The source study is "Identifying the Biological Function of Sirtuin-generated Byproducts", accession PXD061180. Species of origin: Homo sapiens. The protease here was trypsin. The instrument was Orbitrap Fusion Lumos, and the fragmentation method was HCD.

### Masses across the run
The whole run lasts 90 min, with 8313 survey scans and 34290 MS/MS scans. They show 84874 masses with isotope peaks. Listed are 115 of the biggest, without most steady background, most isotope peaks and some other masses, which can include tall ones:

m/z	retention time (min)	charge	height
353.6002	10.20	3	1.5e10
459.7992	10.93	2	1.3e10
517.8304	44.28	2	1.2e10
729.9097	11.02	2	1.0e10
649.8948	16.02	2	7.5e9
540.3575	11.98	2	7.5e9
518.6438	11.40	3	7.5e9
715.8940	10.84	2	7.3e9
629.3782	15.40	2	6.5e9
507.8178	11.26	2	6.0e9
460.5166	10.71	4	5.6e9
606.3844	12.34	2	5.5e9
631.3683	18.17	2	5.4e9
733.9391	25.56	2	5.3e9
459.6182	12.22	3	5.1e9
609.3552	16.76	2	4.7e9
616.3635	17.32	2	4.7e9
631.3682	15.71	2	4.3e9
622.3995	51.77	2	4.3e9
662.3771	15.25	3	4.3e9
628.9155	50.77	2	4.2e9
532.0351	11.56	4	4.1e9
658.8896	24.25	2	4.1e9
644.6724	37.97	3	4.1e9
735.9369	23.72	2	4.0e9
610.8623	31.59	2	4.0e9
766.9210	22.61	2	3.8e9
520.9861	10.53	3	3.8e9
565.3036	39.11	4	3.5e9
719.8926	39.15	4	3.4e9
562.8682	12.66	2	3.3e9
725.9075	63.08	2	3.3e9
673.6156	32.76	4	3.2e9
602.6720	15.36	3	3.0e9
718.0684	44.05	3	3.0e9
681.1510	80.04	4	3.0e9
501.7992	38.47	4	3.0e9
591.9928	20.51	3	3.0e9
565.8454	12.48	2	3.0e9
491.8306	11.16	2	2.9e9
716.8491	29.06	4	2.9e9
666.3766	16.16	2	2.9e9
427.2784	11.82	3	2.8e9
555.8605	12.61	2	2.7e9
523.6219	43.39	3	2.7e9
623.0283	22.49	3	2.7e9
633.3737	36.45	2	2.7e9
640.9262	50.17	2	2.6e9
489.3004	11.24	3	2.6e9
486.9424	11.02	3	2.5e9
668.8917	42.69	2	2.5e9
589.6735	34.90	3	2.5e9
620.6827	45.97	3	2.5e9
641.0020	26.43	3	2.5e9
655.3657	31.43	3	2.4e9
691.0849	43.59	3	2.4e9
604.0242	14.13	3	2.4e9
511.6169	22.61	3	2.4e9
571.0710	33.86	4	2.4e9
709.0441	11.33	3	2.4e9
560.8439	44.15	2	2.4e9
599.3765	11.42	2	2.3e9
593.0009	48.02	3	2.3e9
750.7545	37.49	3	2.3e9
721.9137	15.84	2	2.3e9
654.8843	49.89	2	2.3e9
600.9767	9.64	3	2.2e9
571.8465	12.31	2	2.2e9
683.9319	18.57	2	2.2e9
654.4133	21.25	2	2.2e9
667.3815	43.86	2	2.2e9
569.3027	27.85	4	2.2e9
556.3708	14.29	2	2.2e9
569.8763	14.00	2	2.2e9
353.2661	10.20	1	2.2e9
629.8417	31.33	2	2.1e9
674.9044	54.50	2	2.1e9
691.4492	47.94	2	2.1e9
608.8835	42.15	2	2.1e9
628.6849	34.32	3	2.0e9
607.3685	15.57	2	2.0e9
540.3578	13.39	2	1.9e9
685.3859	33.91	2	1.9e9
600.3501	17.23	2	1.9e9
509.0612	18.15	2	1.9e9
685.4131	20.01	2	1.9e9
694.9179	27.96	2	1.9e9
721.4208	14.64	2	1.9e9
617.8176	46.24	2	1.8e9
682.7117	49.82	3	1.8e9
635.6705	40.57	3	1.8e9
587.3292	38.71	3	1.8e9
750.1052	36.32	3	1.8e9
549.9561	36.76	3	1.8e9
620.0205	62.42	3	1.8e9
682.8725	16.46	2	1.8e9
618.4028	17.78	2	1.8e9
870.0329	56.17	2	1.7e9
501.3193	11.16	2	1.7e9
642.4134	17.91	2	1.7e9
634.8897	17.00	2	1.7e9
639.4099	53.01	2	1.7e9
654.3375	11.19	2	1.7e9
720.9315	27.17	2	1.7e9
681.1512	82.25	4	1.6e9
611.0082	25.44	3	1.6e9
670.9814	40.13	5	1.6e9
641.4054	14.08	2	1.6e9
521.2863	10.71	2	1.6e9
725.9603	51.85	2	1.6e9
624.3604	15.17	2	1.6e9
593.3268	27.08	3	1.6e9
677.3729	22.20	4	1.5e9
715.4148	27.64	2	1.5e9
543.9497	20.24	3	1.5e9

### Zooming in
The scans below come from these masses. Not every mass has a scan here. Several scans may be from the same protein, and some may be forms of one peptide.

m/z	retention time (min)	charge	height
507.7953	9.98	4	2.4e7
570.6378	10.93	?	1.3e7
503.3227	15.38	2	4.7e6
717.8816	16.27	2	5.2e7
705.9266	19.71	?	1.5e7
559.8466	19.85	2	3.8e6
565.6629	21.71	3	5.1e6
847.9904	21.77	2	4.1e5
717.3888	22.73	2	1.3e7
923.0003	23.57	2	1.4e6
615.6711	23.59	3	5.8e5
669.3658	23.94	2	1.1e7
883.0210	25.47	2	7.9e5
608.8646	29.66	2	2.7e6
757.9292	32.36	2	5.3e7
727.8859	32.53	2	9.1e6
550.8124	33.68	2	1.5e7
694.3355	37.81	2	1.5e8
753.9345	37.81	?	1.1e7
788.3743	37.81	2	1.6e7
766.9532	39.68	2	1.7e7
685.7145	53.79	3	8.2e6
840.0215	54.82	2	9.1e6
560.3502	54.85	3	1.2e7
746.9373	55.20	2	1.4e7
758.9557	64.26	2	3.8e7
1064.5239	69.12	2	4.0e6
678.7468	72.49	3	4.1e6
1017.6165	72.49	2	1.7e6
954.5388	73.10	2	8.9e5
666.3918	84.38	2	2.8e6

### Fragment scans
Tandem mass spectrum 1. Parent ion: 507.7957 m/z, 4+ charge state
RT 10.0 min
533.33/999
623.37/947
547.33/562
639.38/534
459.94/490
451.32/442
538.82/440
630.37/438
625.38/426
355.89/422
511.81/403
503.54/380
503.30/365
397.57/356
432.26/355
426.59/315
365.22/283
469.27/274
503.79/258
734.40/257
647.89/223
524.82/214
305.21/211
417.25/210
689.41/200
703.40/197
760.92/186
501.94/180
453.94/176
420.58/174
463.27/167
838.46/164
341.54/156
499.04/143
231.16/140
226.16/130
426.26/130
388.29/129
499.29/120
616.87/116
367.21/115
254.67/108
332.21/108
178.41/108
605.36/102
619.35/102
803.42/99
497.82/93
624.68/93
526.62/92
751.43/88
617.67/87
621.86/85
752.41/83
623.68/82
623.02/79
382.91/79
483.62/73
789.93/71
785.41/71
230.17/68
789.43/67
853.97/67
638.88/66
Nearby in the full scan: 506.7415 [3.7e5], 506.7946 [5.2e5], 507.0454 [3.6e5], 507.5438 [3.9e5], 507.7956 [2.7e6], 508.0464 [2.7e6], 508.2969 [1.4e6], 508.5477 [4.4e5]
Fragment ions: y1++ at 226.16; b1++ at 231.16; y2++ at 254.67; intact tag at 305.21; b6+++ at 341.54; b7+++ at 365.22; y4-H2O++ at 367.21; b8+++ at 397.57; b9+++ at 426.59; y1 at 451.32; b10+++ at 469.27; precursor-H2O++++ at 503.30; precursor-NH3++++ at 503.54; precursor-NH3++++ 13C at 503.79; b6++ at 511.81; b12+++ at 526.62; b7-NH3++ at 538.82; b7++ at 547.33; y3-H2O at 605.36; y3 at 623.37; b9-H2O++ at 630.37; b9++ at 639.38; b10++ at 703.40; y4-NH3 at 734.40; y4 at 751.43; b11-NH3++ at 752.41; b11++ at 760.92; b12++ at 789.43; y5 at 838.46
Interpretation: (tmtpro)-RPRPPNAPSQDGK(tmtpro) (confidence 99%)

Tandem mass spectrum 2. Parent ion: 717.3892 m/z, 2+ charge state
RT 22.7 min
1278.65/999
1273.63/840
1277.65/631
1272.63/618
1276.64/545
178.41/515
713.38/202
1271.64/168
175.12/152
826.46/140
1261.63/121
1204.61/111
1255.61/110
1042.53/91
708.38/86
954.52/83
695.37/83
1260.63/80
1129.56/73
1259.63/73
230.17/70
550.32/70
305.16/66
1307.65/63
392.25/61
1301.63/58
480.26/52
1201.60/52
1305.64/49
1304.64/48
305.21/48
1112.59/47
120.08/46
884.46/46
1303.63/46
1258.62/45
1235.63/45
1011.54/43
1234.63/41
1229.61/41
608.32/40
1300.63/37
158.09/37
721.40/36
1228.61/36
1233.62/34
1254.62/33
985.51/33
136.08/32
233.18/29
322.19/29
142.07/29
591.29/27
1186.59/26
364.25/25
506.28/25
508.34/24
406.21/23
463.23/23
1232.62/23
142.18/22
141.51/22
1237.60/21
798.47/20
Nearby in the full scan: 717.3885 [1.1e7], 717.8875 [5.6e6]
Fragment ions: imm F at 120.08; imm Y at 136.08; y1-NH3 at 158.09; y1 at 175.12; y2-NH3 at 305.16; intact tag at 305.21; y2 at 322.19; a1 at 364.25; b1 at 392.25; y3-NH3 at 406.21; y4-NH3 at 463.23; y4 at 480.26; b3 at 550.32; y5-NH3 at 591.29; y5 at 608.32; b4-H2O at 695.37; precursor-H2O++ at 708.38; b4 at 713.38; y6 at 721.40; a5 at 798.47; b5 at 826.46; y7 at 884.46; b6 at 954.52; y8 at 985.51; b7 at 1011.54; y9 at 1042.53; b8 at 1112.59
Interpretation: (tmtpro)-SGTYLQGTFR (confidence 99%)

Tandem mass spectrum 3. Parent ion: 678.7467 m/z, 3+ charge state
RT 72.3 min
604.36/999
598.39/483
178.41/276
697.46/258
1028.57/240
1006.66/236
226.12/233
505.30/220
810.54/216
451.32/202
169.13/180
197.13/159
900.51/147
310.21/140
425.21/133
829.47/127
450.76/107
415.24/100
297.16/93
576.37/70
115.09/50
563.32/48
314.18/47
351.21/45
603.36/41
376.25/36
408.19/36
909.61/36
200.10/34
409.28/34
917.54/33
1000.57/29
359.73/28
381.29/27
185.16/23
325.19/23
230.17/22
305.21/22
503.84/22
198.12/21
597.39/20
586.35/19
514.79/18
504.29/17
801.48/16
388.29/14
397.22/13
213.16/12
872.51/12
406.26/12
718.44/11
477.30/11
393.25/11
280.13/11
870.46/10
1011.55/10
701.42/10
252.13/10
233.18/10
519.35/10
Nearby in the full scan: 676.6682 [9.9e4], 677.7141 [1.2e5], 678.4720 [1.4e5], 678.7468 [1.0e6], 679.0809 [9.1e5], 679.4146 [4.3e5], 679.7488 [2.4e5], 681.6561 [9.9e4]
Fragment ions: int VP-CO at 169.13; int VL-CO at 185.16; int VP at 197.13; int PQ-CO at 198.12; int QA at 200.10; int VL at 213.16; int PQ at 226.12; int PQA at 297.16; intact tag at 305.21; int PVL at 310.21; int VPQ at 325.19; b1 at 376.25; int PVLV at 409.28; int PQAQ at 425.21; y1 at 451.32; a2 at 477.30; y6++ at 503.84; b2 at 505.30; a3 at 576.37; b3-H2O at 586.35; y2 at 598.39; b3 at 604.36; y3 at 697.46; b4 at 701.42; a5 at 801.48; y4 at 810.54; b5 at 829.47; a6 at 872.51; b6 at 900.51; y5 at 909.61; a7 at 1000.57; y6 at 1006.66; b7-NH3 at 1011.55; b7 at 1028.57
Interpretation: (tmtpro)-AEVPQAQPVLVFK(tmtpro) (confidence 99%)

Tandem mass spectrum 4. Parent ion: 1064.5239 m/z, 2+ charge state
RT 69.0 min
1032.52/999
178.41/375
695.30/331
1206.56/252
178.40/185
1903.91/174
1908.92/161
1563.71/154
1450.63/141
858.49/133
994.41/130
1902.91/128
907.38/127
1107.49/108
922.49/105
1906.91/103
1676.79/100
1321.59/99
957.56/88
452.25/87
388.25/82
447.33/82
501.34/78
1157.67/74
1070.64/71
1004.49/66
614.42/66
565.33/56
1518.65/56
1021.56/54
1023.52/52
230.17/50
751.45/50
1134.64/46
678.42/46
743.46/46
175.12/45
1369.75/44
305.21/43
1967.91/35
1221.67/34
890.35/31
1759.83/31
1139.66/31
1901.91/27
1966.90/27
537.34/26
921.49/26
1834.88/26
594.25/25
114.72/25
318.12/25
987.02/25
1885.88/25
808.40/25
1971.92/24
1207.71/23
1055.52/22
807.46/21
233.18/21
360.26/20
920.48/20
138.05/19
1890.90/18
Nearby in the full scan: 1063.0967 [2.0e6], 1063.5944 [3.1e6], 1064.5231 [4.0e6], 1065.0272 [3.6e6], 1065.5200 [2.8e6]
Fragment ions: y1 at 175.12; intact tag at 305.21; y2-NH3 at 318.12; b1 at 452.25; b2-CH4SO at 501.34; a2 at 537.34; b2 at 565.33; y4 at 594.25; b3-CH4SO at 614.42; b3 at 678.42; y5 at 695.30; b4-CH4SO at 743.46; b4 at 807.46; b5-CH4SO at 858.49; y7-NH3 at 890.35; y7 at 907.38; b5 at 922.49; b6-CH4SO at 957.56; y8 at 994.41; b6 at 1021.56; precursor-CH4SO++ at 1032.52; precursor-H2O++ at 1055.52; b7-CH4SO at 1070.64; y9 at 1107.49; b7 at 1134.64; b8-CH4SO at 1157.67; y10 at 1206.56; b8 at 1221.67; y11 at 1321.59; b10-CH4SO at 1369.75; y12 at 1450.63; y13 at 1563.71; y14 at 1676.79
Interpretation: (tmtpro)-M(ox)IIEDVLSPDTC(cam)VC(cam)R (confidence 99%)

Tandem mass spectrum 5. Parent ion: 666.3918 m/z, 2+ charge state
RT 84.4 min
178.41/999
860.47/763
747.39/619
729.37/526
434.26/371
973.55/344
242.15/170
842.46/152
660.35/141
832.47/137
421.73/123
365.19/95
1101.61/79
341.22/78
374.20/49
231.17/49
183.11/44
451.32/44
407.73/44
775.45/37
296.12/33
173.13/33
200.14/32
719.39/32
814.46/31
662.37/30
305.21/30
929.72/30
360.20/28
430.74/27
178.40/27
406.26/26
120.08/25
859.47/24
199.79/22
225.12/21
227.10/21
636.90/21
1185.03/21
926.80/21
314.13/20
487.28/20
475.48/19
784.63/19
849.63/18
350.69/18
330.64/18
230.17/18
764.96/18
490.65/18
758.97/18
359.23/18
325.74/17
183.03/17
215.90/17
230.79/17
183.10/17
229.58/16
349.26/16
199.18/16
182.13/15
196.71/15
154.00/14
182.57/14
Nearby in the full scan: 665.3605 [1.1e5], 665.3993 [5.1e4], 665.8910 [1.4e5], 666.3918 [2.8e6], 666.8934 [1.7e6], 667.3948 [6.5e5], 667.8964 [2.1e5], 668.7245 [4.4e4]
Fragment ions: int PE at 227.10; y2 at 231.17; int LQ at 242.15; int PES-H2O at 296.12; intact tag at 305.21; int PES at 314.13; y3-H2O at 341.22; y3 at 359.23; a1 at 406.26; b1 at 434.26; b3 at 660.35; a4 at 719.39; b4-H2O at 729.37; b4 at 747.39; a5 at 832.47; b5-H2O at 842.46; b5 at 860.47; b6 at 973.55; b7 at 1101.61
Interpretation: (tmtpro)-EPESILQVL (confidence 99%)

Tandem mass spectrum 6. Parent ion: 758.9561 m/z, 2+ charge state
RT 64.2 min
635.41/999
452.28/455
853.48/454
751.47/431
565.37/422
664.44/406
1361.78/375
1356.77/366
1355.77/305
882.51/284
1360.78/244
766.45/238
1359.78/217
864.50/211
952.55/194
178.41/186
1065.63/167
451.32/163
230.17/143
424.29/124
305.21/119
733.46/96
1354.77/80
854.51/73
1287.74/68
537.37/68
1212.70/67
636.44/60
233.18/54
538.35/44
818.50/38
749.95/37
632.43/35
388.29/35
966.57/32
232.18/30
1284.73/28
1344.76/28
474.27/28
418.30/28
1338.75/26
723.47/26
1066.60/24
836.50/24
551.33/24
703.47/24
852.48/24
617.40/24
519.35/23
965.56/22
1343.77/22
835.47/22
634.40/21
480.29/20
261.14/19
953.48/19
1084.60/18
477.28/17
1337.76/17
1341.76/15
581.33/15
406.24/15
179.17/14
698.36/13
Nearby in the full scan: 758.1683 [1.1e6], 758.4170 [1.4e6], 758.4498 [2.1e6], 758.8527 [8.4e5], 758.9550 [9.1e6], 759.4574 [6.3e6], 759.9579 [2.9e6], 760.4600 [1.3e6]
Fragment ions: intact tag at 305.21; a1 at 424.29; y1 at 451.32; b1 at 452.28; a2 at 537.37; y2 at 538.35; b2 at 565.37; y3-H2O at 617.40; y3 at 635.41; a3 at 636.44; b3 at 664.44; a4 at 723.47; b4-H2O at 733.46; precursor-H2O++ at 749.95; b4 at 751.47; y4 at 766.45; y5-H2O at 835.47; y5 at 853.48; a5 at 854.51; b5-H2O at 864.50; b5 at 882.51; y6 at 952.55; y7 at 1065.63; b7 at 1066.60
Interpretation: (tmtpro)-FLVSMPSK(tmtpro) (confidence 99%)

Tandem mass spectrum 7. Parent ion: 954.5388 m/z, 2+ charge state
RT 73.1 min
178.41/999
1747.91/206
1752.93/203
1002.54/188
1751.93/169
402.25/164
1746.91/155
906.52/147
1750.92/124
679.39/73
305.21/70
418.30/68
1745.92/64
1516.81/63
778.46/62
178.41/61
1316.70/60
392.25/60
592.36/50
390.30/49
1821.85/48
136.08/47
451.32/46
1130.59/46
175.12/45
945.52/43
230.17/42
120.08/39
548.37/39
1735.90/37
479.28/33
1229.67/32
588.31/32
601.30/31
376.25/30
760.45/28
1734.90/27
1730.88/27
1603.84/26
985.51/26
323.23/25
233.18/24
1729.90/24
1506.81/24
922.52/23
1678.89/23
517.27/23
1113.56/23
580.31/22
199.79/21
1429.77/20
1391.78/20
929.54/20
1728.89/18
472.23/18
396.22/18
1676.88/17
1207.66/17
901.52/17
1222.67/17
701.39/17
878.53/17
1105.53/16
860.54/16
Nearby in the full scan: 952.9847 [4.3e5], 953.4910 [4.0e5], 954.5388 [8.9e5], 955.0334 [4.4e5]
Fragment ions: imm F at 120.08; y1 at 175.12; intact tag at 305.21; b1 at 392.25; y3 at 402.25; b2 at 479.28; y4 at 517.27; y5 at 588.31; b3 at 592.36; int PGFLAD at 601.30; b4 at 679.39; y6 at 701.39; b5-H2O at 760.45; b5 at 778.46; a6 at 878.53; b6 at 906.52; precursor-H2O++ at 945.52; y9-NH3 at 985.51; y9 at 1002.54; y10-NH3 at 1113.56; y10 at 1130.59; b9 at 1207.66; y11 at 1229.67; y12 at 1316.70; b11 at 1391.78; y13 at 1429.77; b12 at 1506.81; y14 at 1516.81
Interpretation: (tmtpro)-SSLSVQPGFLADLNR (confidence 90%)

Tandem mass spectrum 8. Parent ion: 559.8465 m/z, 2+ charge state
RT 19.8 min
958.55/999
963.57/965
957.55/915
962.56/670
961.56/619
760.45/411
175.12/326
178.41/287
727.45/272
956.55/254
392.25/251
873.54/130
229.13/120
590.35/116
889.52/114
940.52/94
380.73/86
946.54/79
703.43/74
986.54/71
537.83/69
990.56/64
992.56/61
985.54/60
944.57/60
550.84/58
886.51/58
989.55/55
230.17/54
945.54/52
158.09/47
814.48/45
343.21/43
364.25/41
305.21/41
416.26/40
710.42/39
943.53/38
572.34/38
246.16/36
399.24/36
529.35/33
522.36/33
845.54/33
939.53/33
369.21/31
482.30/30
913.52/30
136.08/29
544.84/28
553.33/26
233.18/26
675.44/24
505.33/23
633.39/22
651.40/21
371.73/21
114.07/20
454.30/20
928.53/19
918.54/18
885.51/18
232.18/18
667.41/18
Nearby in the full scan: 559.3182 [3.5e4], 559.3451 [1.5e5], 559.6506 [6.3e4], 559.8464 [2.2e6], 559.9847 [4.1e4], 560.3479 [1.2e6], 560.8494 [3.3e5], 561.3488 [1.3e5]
Fragment ions: y1-NH3 at 158.09; y1 at 175.12; y2-NH3 at 229.13; y2 at 246.16; intact tag at 305.21; a1 at 364.25; int PTLG at 369.21; b1 at 392.25; y4-NH3 at 399.24; y4 at 416.26; int PTLGI at 482.30; y5 at 529.35; precursor-H2O++ at 550.84; int PTLGIA at 553.33; b3-H2O at 572.34; b3 at 590.35; a4 at 675.44; b4 at 703.43; y7-NH3 at 710.42; y7 at 727.45; b5 at 760.45; a6 at 845.54; b6 at 873.54; b7 at 944.57
Interpretation: (tmtpro)-SPTLGIAR (confidence 99%)

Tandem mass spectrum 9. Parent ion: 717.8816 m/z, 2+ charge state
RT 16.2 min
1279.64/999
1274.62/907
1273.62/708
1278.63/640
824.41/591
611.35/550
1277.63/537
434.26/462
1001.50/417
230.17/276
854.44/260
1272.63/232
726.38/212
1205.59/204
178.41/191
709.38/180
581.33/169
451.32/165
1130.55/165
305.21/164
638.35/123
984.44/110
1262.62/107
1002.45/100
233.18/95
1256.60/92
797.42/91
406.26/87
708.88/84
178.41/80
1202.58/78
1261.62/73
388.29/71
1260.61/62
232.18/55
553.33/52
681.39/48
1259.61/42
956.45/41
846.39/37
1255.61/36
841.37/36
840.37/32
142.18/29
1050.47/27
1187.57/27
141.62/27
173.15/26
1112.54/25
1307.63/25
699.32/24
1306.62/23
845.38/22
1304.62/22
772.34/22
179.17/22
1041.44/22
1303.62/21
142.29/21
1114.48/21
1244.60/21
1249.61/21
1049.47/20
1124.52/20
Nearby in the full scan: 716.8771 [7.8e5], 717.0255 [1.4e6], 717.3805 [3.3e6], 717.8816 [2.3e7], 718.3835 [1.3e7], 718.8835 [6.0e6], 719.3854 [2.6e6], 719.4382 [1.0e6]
Fragment ions: intact tag at 305.21; a1 at 406.26; b1 at 434.26; y1 at 451.32; a2 at 553.33; b2 at 581.33; y2 at 611.35; b3 at 638.35; a4 at 681.39; precursor-H2O++ at 708.88; b4 at 709.38; y3 at 726.38; y4 at 797.42; b5 at 824.41; y5 at 854.44; a6 at 956.45; b6 at 984.44; y6 at 1001.50
Interpretation: (tmtpro)-EFGADC(cam)K(tmtpro) (confidence 99%)

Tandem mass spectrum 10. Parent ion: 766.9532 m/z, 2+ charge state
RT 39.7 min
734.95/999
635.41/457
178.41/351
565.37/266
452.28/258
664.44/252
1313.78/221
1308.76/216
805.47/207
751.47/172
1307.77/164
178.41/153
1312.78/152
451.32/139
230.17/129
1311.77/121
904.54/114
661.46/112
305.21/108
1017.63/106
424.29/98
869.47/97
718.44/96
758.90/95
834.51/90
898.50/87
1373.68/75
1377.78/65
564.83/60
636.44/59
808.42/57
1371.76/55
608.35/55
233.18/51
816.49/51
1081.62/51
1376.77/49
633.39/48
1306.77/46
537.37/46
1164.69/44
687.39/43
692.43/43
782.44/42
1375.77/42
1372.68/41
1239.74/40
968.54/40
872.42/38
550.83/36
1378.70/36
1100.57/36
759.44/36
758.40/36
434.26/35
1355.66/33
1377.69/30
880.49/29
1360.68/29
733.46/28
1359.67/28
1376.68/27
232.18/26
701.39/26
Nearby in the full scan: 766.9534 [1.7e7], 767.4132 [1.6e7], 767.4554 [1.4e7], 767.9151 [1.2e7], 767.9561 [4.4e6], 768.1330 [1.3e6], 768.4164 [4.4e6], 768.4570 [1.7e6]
Against scan 6, the neutral mass is about 15.99 Da heavier. Recurring here: scan 6's b1, b2, b3, b4, y1 and y3. Shifted by that mass: that scan's b5 to 898.50, y4 to 782.44, y5 to 869.47, y6 to 968.54, y7 to 1081.62.
Fragment ions: intact tag at 305.21; a1 at 424.29; y1 at 451.32; b1 at 452.28; a2 at 537.37; b2 at 565.37; y3 at 635.41; a3 at 636.44; b3 at 664.44; y4-CH4SO at 718.44; b4-H2O at 733.46; precursor-CH4SO++ at 734.95; b4 at 751.47; y4 at 782.44; y5-CH4SO at 805.47; b5-CH4SO at 834.51; y5 at 869.47; b5-H2O at 880.49; b5 at 898.50; y6-CH4SO at 904.54; y6 at 968.54; y7-CH4SO at 1017.63; y7 at 1081.62
Interpretation: (tmtpro)-FLVSM(ox)PSK(tmtpro) (confidence 99%)

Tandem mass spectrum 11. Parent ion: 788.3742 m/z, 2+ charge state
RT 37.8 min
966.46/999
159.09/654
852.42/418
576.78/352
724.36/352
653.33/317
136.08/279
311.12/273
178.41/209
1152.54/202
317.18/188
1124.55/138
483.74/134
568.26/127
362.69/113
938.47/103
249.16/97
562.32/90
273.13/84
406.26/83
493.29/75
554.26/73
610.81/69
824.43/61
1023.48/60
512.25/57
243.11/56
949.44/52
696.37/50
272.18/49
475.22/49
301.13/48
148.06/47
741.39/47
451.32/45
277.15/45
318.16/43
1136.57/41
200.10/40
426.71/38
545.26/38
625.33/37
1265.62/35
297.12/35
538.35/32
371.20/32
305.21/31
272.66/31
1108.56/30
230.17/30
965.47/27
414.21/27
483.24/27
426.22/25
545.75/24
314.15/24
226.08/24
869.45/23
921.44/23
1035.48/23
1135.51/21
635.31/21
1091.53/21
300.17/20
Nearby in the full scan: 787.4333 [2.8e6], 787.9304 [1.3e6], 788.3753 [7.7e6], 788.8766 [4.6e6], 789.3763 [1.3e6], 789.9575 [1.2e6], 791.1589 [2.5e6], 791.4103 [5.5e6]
Fragment ions: imm Y at 136.08; y1 at 148.06; imm W at 159.09; int AQ at 200.10; int QN at 243.11; int IY-CO at 249.16; int WI-CO at 272.18; int NW-CO at 273.13; int IY at 277.15; int WI at 300.17; int NW at 301.13; intact tag at 305.21; y2 at 311.12; int AQN at 314.15; b1 at 406.26; int NWI at 414.21; b2 at 493.29; a3 at 625.33; b3-H2O at 635.31; b3 at 653.33; a4 at 696.37; b4 at 724.36; a5 at 824.43; b5 at 852.42; a6 at 938.47; b6-NH3 at 949.44; b6 at 966.46; a7 at 1124.55; b7-NH3 at 1135.51; b7 at 1152.54; b8 at 1265.62
Interpretation: (tmtpro)-TSC(cam)AQNWIYE (confidence 99%)

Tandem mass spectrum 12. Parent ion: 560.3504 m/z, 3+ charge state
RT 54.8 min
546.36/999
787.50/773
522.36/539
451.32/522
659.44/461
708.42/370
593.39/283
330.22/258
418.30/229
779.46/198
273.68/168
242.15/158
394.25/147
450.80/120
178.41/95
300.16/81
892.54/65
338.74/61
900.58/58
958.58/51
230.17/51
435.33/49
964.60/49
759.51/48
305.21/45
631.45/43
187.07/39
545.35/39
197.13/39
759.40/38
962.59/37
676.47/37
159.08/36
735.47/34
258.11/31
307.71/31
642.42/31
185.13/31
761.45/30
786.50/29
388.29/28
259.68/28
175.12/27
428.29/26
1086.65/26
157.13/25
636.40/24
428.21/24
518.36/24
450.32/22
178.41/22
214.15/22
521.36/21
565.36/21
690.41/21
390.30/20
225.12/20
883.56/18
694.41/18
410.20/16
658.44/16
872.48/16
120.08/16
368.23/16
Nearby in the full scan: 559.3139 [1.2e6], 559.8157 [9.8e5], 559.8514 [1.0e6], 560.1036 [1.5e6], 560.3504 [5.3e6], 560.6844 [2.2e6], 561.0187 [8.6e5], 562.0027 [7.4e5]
Fragment ions: int LA-CO at 157.13; int AD-CO at 159.08; int LA at 185.13; int AD at 187.07; int QL-CO at 214.15; int QL at 242.15; int ADA at 258.11; int LAD at 300.16; intact tag at 305.21; a1 at 390.30; b1 at 418.30; int QLAD at 428.21; y1 at 451.32; a2 at 518.36; y2 at 522.36; b2 at 546.36; y3 at 593.39; a3 at 631.45; b3-NH3 at 642.42; b3 at 659.44; y4-H2O at 690.41; y4 at 708.42; a4 at 759.51; y5-H2O at 761.45; y5 at 779.46; b4 at 787.50; b5-NH3 at 883.56; y6 at 892.54; b5 at 900.58; b7 at 1086.65
Interpretation: (tmtpro)-LQLQLADAAK(tmtpro) (confidence 99%)

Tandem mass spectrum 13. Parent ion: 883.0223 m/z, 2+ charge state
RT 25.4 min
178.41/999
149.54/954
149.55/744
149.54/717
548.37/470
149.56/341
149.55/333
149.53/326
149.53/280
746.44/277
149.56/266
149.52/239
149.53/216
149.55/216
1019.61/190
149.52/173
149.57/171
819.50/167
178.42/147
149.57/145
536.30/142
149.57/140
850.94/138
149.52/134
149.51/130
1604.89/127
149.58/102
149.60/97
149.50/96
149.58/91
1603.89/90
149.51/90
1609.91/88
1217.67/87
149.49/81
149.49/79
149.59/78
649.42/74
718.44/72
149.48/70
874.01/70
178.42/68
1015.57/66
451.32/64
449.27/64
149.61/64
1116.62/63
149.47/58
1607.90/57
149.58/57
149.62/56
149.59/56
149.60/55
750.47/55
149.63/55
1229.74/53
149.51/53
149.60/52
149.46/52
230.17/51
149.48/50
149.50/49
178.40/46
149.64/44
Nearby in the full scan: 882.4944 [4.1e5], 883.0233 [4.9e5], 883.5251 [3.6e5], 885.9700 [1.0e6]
Fragment ions: b2 at 449.27; y1 at 451.32; b3 at 536.30; y2 at 548.37; y3 at 649.42; a5 at 718.44; b5 at 746.44; y4 at 750.47; precursor-H2O++ at 874.01; b8 at 1015.57; y7 at 1019.61; b9 at 1116.62; b10 at 1217.67; y9 at 1229.74
Interpretation: (tmtpro)-GSSPLPTATTPK(tmtpro) (confidence 99%)

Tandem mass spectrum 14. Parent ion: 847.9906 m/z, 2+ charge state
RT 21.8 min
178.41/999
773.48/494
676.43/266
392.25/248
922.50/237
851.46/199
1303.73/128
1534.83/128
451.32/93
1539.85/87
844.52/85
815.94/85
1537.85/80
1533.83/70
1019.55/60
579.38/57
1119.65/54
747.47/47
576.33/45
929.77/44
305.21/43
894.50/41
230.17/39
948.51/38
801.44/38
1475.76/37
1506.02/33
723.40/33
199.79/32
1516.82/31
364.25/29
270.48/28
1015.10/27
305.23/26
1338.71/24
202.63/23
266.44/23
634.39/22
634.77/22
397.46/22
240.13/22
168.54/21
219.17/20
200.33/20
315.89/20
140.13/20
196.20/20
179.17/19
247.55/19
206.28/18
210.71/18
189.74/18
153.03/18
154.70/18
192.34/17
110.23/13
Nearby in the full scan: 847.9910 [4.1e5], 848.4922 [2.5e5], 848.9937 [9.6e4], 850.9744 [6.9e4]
Fragment ions: intact tag at 305.21; a1 at 364.25; b1 at 392.25; y1 at 451.32; b3 at 576.33; y2 at 579.38; y3 at 676.43; b4 at 723.40; y4 at 773.48; y5 at 844.52; b5 at 851.46; a6 at 894.50; b6 at 922.50; b7 at 1019.55; y7 at 1119.65; y9 at 1303.73
Interpretation: (tmtpro)-SPSFQAPPQK(tmtpro) (confidence 99%)

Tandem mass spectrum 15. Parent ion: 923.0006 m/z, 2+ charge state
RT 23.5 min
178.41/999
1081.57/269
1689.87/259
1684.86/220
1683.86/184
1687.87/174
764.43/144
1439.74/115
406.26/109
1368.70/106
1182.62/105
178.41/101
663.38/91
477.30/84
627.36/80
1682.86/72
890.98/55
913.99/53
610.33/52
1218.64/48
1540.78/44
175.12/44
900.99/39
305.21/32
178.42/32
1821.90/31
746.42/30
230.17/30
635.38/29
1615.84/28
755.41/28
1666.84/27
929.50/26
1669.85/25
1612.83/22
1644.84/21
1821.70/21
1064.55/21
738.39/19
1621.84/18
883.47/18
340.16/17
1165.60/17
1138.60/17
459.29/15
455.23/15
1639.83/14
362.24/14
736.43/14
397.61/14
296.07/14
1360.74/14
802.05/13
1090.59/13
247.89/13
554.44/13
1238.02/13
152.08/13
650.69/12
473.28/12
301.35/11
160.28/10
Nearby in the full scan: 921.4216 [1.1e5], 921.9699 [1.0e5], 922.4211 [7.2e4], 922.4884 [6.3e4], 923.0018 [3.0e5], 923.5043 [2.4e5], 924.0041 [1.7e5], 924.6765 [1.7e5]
Fragment ions: y1 at 175.12; intact tag at 305.21; int QPGG at 340.16; b1 at 406.26; int PTQQ at 455.23; b2-H2O at 459.29; y4 at 473.28; b2 at 477.30; y6-NH3 at 610.33; y6 at 627.36; a3 at 635.38; b3 at 663.38; a4 at 736.43; y7-NH3 at 738.39; b4-H2O at 746.42; y7 at 755.41; b4 at 764.43; y8 at 883.47; precursor-H2O++ at 913.99; y10-NH3 at 1064.55; y10 at 1081.57; b7 at 1090.59; y11-NH3 at 1165.60; y11 at 1182.62; b8 at 1218.64; y12 at 1368.70; y13 at 1439.74
Interpretation: (tmtpro)-TAWTPTQQPGGQLR (confidence 99%)

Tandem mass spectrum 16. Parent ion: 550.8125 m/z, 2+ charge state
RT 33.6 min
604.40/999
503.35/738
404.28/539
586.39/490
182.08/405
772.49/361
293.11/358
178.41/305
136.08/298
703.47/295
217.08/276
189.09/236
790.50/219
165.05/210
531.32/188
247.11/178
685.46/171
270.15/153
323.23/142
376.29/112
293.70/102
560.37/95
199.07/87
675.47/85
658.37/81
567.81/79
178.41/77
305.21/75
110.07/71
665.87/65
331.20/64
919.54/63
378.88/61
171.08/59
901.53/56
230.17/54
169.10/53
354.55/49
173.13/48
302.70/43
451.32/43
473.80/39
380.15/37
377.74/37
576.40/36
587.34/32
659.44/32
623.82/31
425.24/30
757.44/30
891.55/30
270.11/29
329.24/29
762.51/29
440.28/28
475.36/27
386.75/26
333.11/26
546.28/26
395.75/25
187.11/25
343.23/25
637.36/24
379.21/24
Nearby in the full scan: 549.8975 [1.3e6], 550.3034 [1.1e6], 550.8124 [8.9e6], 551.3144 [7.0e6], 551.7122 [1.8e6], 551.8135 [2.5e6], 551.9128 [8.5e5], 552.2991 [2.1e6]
Fragment ions: imm Y at 136.08; int VS-H2O at 169.10; y1 at 182.08; int VS at 187.11; int SE-CO at 189.09; int SE-H2O at 199.07; int SE at 217.08; y2-H2O at 293.11; intact tag at 305.21; a1 at 376.29; y3-H2O at 380.15; b1 at 404.28; a2 at 475.36; b2 at 503.35; a3 at 576.40; b3-H2O at 586.39; b3 at 604.40; a4 at 675.47; b4-H2O at 685.46; b4 at 703.47; a5 at 762.51; b5-H2O at 772.49; b5 at 790.50; a6 at 891.55; b6-H2O at 901.53; b6 at 919.54
Interpretation: (tmtpro)-VVTVSEY (confidence 99%)

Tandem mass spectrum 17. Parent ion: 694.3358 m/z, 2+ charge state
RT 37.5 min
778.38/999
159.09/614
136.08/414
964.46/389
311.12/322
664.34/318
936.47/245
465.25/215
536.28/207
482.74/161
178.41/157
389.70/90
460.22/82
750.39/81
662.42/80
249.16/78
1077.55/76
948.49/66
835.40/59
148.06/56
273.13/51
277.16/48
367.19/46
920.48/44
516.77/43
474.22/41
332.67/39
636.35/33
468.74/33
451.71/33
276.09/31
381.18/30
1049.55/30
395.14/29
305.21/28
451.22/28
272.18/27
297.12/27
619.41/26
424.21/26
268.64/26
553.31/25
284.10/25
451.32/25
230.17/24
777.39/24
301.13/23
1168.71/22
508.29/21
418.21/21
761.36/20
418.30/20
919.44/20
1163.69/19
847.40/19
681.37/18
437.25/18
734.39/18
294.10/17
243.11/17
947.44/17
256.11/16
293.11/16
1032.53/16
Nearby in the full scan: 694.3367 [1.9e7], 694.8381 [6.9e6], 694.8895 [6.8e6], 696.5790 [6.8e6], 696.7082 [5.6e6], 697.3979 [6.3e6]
Compared with scan 11, this peptide measures about 188.08 Da lighter. The two peak together, so the shorter may have broken off the longer in the ion source. The peaks in common include that scan's y1 and y2. Moved by the same mass: that scan's b3 to 465.25 (b1 here), b4 to 536.28 (b2 here), b5 to 664.34 (b3 here), b6 to 778.38 (b4 here), b7 to 964.46 (b5 here).
Fragment ions: imm Y at 136.08; y1 at 148.06; imm W at 159.09; int QN at 243.11; int IY-CO at 249.16; int NW-CO at 273.13; int IY at 277.16; y2-H2O at 293.11; int NW at 301.13; intact tag at 305.21; y2 at 311.12; y3 at 424.21; a1 at 437.25; b1 at 465.25; a2 at 508.29; b2 at 536.28; a3 at 636.35; b3 at 664.34; a4 at 750.39; b4-NH3 at 761.36; b4 at 778.38; a5 at 936.47; b5-NH3 at 947.44; b5 at 964.46; a6 at 1049.55; b6 at 1077.55
Interpretation: (tmtpro)-C(cam)AQNWIYE (confidence 99%)

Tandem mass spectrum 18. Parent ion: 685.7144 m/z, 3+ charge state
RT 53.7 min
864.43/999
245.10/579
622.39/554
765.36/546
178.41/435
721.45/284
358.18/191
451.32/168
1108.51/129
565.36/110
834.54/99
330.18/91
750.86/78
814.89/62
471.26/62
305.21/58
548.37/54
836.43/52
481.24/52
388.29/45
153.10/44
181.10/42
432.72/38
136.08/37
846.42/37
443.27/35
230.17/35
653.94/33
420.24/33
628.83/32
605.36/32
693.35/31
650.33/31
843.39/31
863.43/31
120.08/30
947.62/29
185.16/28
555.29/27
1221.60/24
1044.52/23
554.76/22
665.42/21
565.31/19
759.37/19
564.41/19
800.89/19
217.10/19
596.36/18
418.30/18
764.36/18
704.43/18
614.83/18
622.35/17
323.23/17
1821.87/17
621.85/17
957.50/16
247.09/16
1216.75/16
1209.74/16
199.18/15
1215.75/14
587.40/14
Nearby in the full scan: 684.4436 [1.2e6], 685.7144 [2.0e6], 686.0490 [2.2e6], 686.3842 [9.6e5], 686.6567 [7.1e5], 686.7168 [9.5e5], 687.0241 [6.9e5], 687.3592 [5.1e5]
Fragment ions: int PM(ox)-CO at 217.10; int PM(ox) at 245.10; intact tag at 305.21; int PM(ox)I at 358.18; b1 at 420.24; y1 at 451.32; int PM(ox)IL at 471.26; y2 at 565.36; y8++ at 596.36; y3-NH3 at 605.36; y3 at 622.39; b3 at 650.33; y4-NH3 at 704.43; y4 at 721.45; b4 at 765.36; y5 at 834.54; a5 at 836.43; b5-H2O at 846.42; b5 at 864.43; y6 at 947.62; b7-CH4SO at 1044.52; b7 at 1108.51; b8 at 1221.60
Interpretation: (tmtpro)-DTEDVPM(ox)ILVGNK(tmtpro) (confidence 99%)

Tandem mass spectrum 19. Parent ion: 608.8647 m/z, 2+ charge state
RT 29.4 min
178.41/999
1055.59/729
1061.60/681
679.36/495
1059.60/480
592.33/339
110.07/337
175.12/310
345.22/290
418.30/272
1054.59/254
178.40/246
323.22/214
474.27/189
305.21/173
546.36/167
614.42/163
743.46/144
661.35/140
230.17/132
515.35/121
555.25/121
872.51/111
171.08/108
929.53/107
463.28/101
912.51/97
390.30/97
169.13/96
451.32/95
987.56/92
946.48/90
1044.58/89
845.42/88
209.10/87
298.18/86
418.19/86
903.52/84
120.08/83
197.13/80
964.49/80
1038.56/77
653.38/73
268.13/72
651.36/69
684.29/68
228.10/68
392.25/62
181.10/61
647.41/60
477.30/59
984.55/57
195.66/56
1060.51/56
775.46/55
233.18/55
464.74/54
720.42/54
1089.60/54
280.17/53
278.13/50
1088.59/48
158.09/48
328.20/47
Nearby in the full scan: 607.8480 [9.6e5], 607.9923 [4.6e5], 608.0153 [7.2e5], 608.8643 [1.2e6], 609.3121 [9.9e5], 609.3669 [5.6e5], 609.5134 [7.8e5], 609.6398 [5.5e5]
Fragment ions: y1-NH3 at 158.09; y1 at 175.12; intact tag at 305.21; y3-NH3 at 328.20; y3 at 345.22; y4 at 474.27; b2 at 515.35; b3 at 614.42; b4 at 743.46; b5 at 872.51; b6 at 929.53
Interpretation: (tmtpro)-PLVEEGLR (confidence 99%)

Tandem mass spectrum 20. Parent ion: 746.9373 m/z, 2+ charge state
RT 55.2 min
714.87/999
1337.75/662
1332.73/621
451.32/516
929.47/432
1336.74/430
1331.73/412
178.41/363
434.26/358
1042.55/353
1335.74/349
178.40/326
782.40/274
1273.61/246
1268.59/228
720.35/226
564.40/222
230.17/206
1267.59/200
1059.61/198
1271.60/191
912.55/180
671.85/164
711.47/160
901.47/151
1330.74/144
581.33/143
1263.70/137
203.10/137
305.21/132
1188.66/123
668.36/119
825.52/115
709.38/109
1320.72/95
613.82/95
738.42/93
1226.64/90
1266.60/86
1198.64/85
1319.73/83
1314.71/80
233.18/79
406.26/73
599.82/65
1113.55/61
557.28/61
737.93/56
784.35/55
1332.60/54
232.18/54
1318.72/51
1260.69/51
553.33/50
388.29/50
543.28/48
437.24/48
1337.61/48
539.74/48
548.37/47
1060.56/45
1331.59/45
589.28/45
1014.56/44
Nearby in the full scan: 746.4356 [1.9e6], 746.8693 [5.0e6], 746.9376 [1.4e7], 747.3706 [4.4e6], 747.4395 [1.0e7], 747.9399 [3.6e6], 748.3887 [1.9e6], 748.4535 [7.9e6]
Fragment ions: intact tag at 305.21; a1 at 406.26; b1 at 434.26; y1 at 451.32; a2 at 553.33; y2 at 564.40; b2 at 581.33; b3 at 668.36; y3 at 711.47; precursor-H2O++ at 737.93; precursor-NH3++ at 738.42; b4 at 782.40; y4 at 825.52; a5 at 901.47; y5 at 912.55; b5 at 929.47; a6 at 1014.56; b6 at 1042.55; y6 at 1059.61
Interpretation: (tmtpro)-EFSNFLK(tmtpro) (confidence 99%)

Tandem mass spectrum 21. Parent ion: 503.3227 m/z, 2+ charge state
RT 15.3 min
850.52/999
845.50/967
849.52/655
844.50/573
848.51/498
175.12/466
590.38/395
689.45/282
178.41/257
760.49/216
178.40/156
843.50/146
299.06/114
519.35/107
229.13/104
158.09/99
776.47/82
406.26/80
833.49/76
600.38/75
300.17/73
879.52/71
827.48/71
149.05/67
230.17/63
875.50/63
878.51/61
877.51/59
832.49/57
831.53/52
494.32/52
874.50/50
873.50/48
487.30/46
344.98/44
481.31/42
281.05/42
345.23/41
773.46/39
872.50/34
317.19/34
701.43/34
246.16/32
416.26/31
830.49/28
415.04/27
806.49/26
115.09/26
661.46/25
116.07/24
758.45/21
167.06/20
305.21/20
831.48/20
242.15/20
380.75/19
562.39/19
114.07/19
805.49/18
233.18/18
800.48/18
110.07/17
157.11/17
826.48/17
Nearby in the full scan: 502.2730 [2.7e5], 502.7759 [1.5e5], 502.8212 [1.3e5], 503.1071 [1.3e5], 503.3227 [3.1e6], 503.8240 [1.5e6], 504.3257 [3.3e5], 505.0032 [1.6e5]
Fragment ions: y1-H2O at 157.11; y1-NH3 at 158.09; y1 at 175.12; y2-NH3 at 229.13; int AVA at 242.15; y2 at 246.16; y3-NH3 at 300.17; intact tag at 305.21; y3 at 317.19; b1 at 406.26; y4 at 416.26; y5 at 487.30; precursor-H2O++ at 494.32; b2 at 519.35; a3 at 562.39; b3 at 590.38; y6 at 600.38; a4 at 661.46; b4 at 689.45; b5 at 760.49; b6 at 831.53
Interpretation: (tmtpro)-TLAVAAR (confidence 99%)

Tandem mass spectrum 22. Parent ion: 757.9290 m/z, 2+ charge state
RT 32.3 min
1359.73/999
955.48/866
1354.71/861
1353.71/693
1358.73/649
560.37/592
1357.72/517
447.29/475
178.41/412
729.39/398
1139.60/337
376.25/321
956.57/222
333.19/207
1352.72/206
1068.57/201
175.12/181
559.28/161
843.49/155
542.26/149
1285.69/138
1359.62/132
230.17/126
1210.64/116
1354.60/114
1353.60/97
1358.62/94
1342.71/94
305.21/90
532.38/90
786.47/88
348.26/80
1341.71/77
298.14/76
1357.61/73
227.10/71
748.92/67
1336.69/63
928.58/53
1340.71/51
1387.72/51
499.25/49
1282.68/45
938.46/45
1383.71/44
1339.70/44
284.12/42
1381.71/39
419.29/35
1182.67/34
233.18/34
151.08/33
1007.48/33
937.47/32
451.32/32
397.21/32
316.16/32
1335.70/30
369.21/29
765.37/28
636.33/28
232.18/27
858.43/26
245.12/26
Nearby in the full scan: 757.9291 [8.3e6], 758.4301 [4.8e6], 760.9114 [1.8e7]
Fragment ions: y1 at 175.12; int PE at 227.10; y2-NH3 at 245.12; int PEG at 284.12; int PEA at 298.14; intact tag at 305.21; y3-NH3 at 316.16; y3 at 333.19; a1 at 348.26; b1 at 376.25; int LPEG at 397.21; a2 at 419.29; b2 at 447.29; a3 at 532.38; y5-NH3 at 542.26; y5 at 559.28; b3 at 560.37; y7 at 729.39; precursor-H2O++ at 748.92; b5 at 786.47; b6 at 843.49; y8 at 858.43; a7 at 928.58; y9-H2O at 937.47; y9-NH3 at 938.46; y9 at 955.48; b7 at 956.57; y10 at 1068.57; y11 at 1139.60; b9 at 1182.67
Interpretation: (tmtpro)-AALPEGLPEASR (confidence 99%)

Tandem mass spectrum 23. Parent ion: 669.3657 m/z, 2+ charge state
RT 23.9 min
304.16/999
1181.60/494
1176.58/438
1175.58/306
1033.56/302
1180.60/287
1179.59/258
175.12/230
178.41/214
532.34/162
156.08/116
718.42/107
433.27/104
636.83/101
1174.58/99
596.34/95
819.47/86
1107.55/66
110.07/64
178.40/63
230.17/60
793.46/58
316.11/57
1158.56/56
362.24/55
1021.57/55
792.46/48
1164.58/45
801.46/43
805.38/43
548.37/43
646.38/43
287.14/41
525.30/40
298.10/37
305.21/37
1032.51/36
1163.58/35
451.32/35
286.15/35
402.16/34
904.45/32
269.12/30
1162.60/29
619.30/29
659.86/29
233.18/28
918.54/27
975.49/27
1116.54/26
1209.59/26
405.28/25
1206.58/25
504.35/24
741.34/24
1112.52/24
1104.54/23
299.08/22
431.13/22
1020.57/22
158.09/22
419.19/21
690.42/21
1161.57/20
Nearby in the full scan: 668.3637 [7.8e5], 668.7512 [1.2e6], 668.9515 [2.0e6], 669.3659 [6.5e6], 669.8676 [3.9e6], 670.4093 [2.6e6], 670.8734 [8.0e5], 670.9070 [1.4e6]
Fragment ions: y1-NH3 at 158.09; y1 at 175.12; y2-H2O at 286.15; y2-NH3 at 287.14; y2 at 304.16; intact tag at 305.21; b1 at 362.24; y3-NH3 at 402.16; a2 at 405.28; y3 at 419.19; b2 at 433.27; a3 at 504.35; b3 at 532.34; y5 at 619.30; precursor-H2O++ at 659.86; a4 at 690.42; b4 at 718.42; b5-H2O at 801.46; y6 at 805.38; b5 at 819.47; y7 at 904.45; b6 at 918.54; y8 at 975.49; b7 at 1033.56
Interpretation: (tmtpro)-GAVWTVDER via the M+1 peak (confidence 99%)

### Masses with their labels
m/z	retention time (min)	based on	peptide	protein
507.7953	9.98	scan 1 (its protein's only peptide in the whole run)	(tmtpro)-RPRPPNAPSQDGK(tmtpro)	YBX3 (rests on one peptide)
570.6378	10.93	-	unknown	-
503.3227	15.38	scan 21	(tmtpro)-TLAVAAR	MYH14
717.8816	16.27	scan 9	(tmtpro)-EFGADC(cam)K(tmtpro)	MDK
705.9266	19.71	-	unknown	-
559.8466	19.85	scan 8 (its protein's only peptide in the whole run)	(tmtpro)-SPTLGIAR	CDCA3 (rests on one peptide)
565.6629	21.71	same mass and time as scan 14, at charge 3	(tmtpro)-SPSFQAPPQK(tmtpro)	WIPF3
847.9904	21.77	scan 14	(tmtpro)-SPSFQAPPQK(tmtpro)	WIPF3
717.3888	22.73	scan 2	(tmtpro)-SGTYLQGTFR	DIS3
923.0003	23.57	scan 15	(tmtpro)-TAWTPTQQPGGQLR	WIPF3
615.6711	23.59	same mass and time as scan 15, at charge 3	(tmtpro)-TAWTPTQQPGGQLR	WIPF3
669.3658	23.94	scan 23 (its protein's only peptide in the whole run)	(tmtpro)-GAVWTVDER via the M+1 peak	FOXP4 (rests on one peptide)
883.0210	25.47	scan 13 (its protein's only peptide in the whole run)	(tmtpro)-GSSPLPTATTPK(tmtpro)	MSTO1 (rests on one peptide)
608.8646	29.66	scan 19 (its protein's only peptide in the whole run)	(tmtpro)-PLVEEGLR	ALAD (rests on one peptide)
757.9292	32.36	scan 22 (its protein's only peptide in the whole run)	(tmtpro)-AALPEGLPEASR	GDF15 (rests on one peptide)
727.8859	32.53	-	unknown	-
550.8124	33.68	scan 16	(tmtpro)-VVTVSEY	GPKOW
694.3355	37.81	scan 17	(tmtpro)-C(cam)AQNWIYE	NME1
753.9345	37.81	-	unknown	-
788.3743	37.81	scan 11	(tmtpro)-TSC(cam)AQNWIYE	NME1
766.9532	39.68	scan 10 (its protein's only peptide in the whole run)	(tmtpro)-FLVSM(ox)PSK(tmtpro)	EIF1AD (rests on one peptide)
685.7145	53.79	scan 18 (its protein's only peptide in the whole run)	(tmtpro)-DTEDVPM(ox)ILVGNK(tmtpro)	RAP1A (rests on one peptide)
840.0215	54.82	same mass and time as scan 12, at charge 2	(tmtpro)-LQLQLADAAK(tmtpro)	DTYMK
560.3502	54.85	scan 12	(tmtpro)-LQLQLADAAK(tmtpro)	DTYMK
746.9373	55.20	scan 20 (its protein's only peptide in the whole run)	(tmtpro)-EFSNFLK(tmtpro)	ARHGAP10 (rests on one peptide)
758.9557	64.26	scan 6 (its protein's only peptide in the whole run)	(tmtpro)-FLVSMPSK(tmtpro)	EIF1AD (rests on one peptide)
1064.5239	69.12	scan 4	(tmtpro)-M(ox)IIEDVLSPDTC(cam)VC(cam)R	GPKOW
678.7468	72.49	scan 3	(tmtpro)-AEVPQAQPVLVFK(tmtpro)	GOT1
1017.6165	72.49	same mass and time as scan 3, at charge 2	(tmtpro)-AEVPQAQPVLVFK(tmtpro)	GOT1
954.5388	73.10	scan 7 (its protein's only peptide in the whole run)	(tmtpro)-SSLSVQPGFLADLNR	RAPH1 (rests on one peptide)
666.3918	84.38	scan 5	(tmtpro)-EPESILQVL	GOT1

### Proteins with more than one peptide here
- Scans 3 and 5: 2 peptides of Aspartate aminotransferase, cytoplasmic (GOT1, P17174). These scans cover residues 8-20 and 277-285 of its 413 residues.
- Scans 4 and 16: 2 peptides of G-patch domain and KOW motifs-containing protein (GPKOW, Q92917). These scans cover residues 281-287 and 381-395 of its 476 residues.
- Scans 11 and 17: 2 peptides of Nucleoside diphosphate kinase A (NME1, P15531). These scans cover residues 143-152 of its 152 residues.
- Scans 14 and 15: 2 peptides of WAS/WASL-interacting protein family member 3 (WIPF3, A6NGB9). These scans cover residues 330-339 and 396-409 of its 483 residues.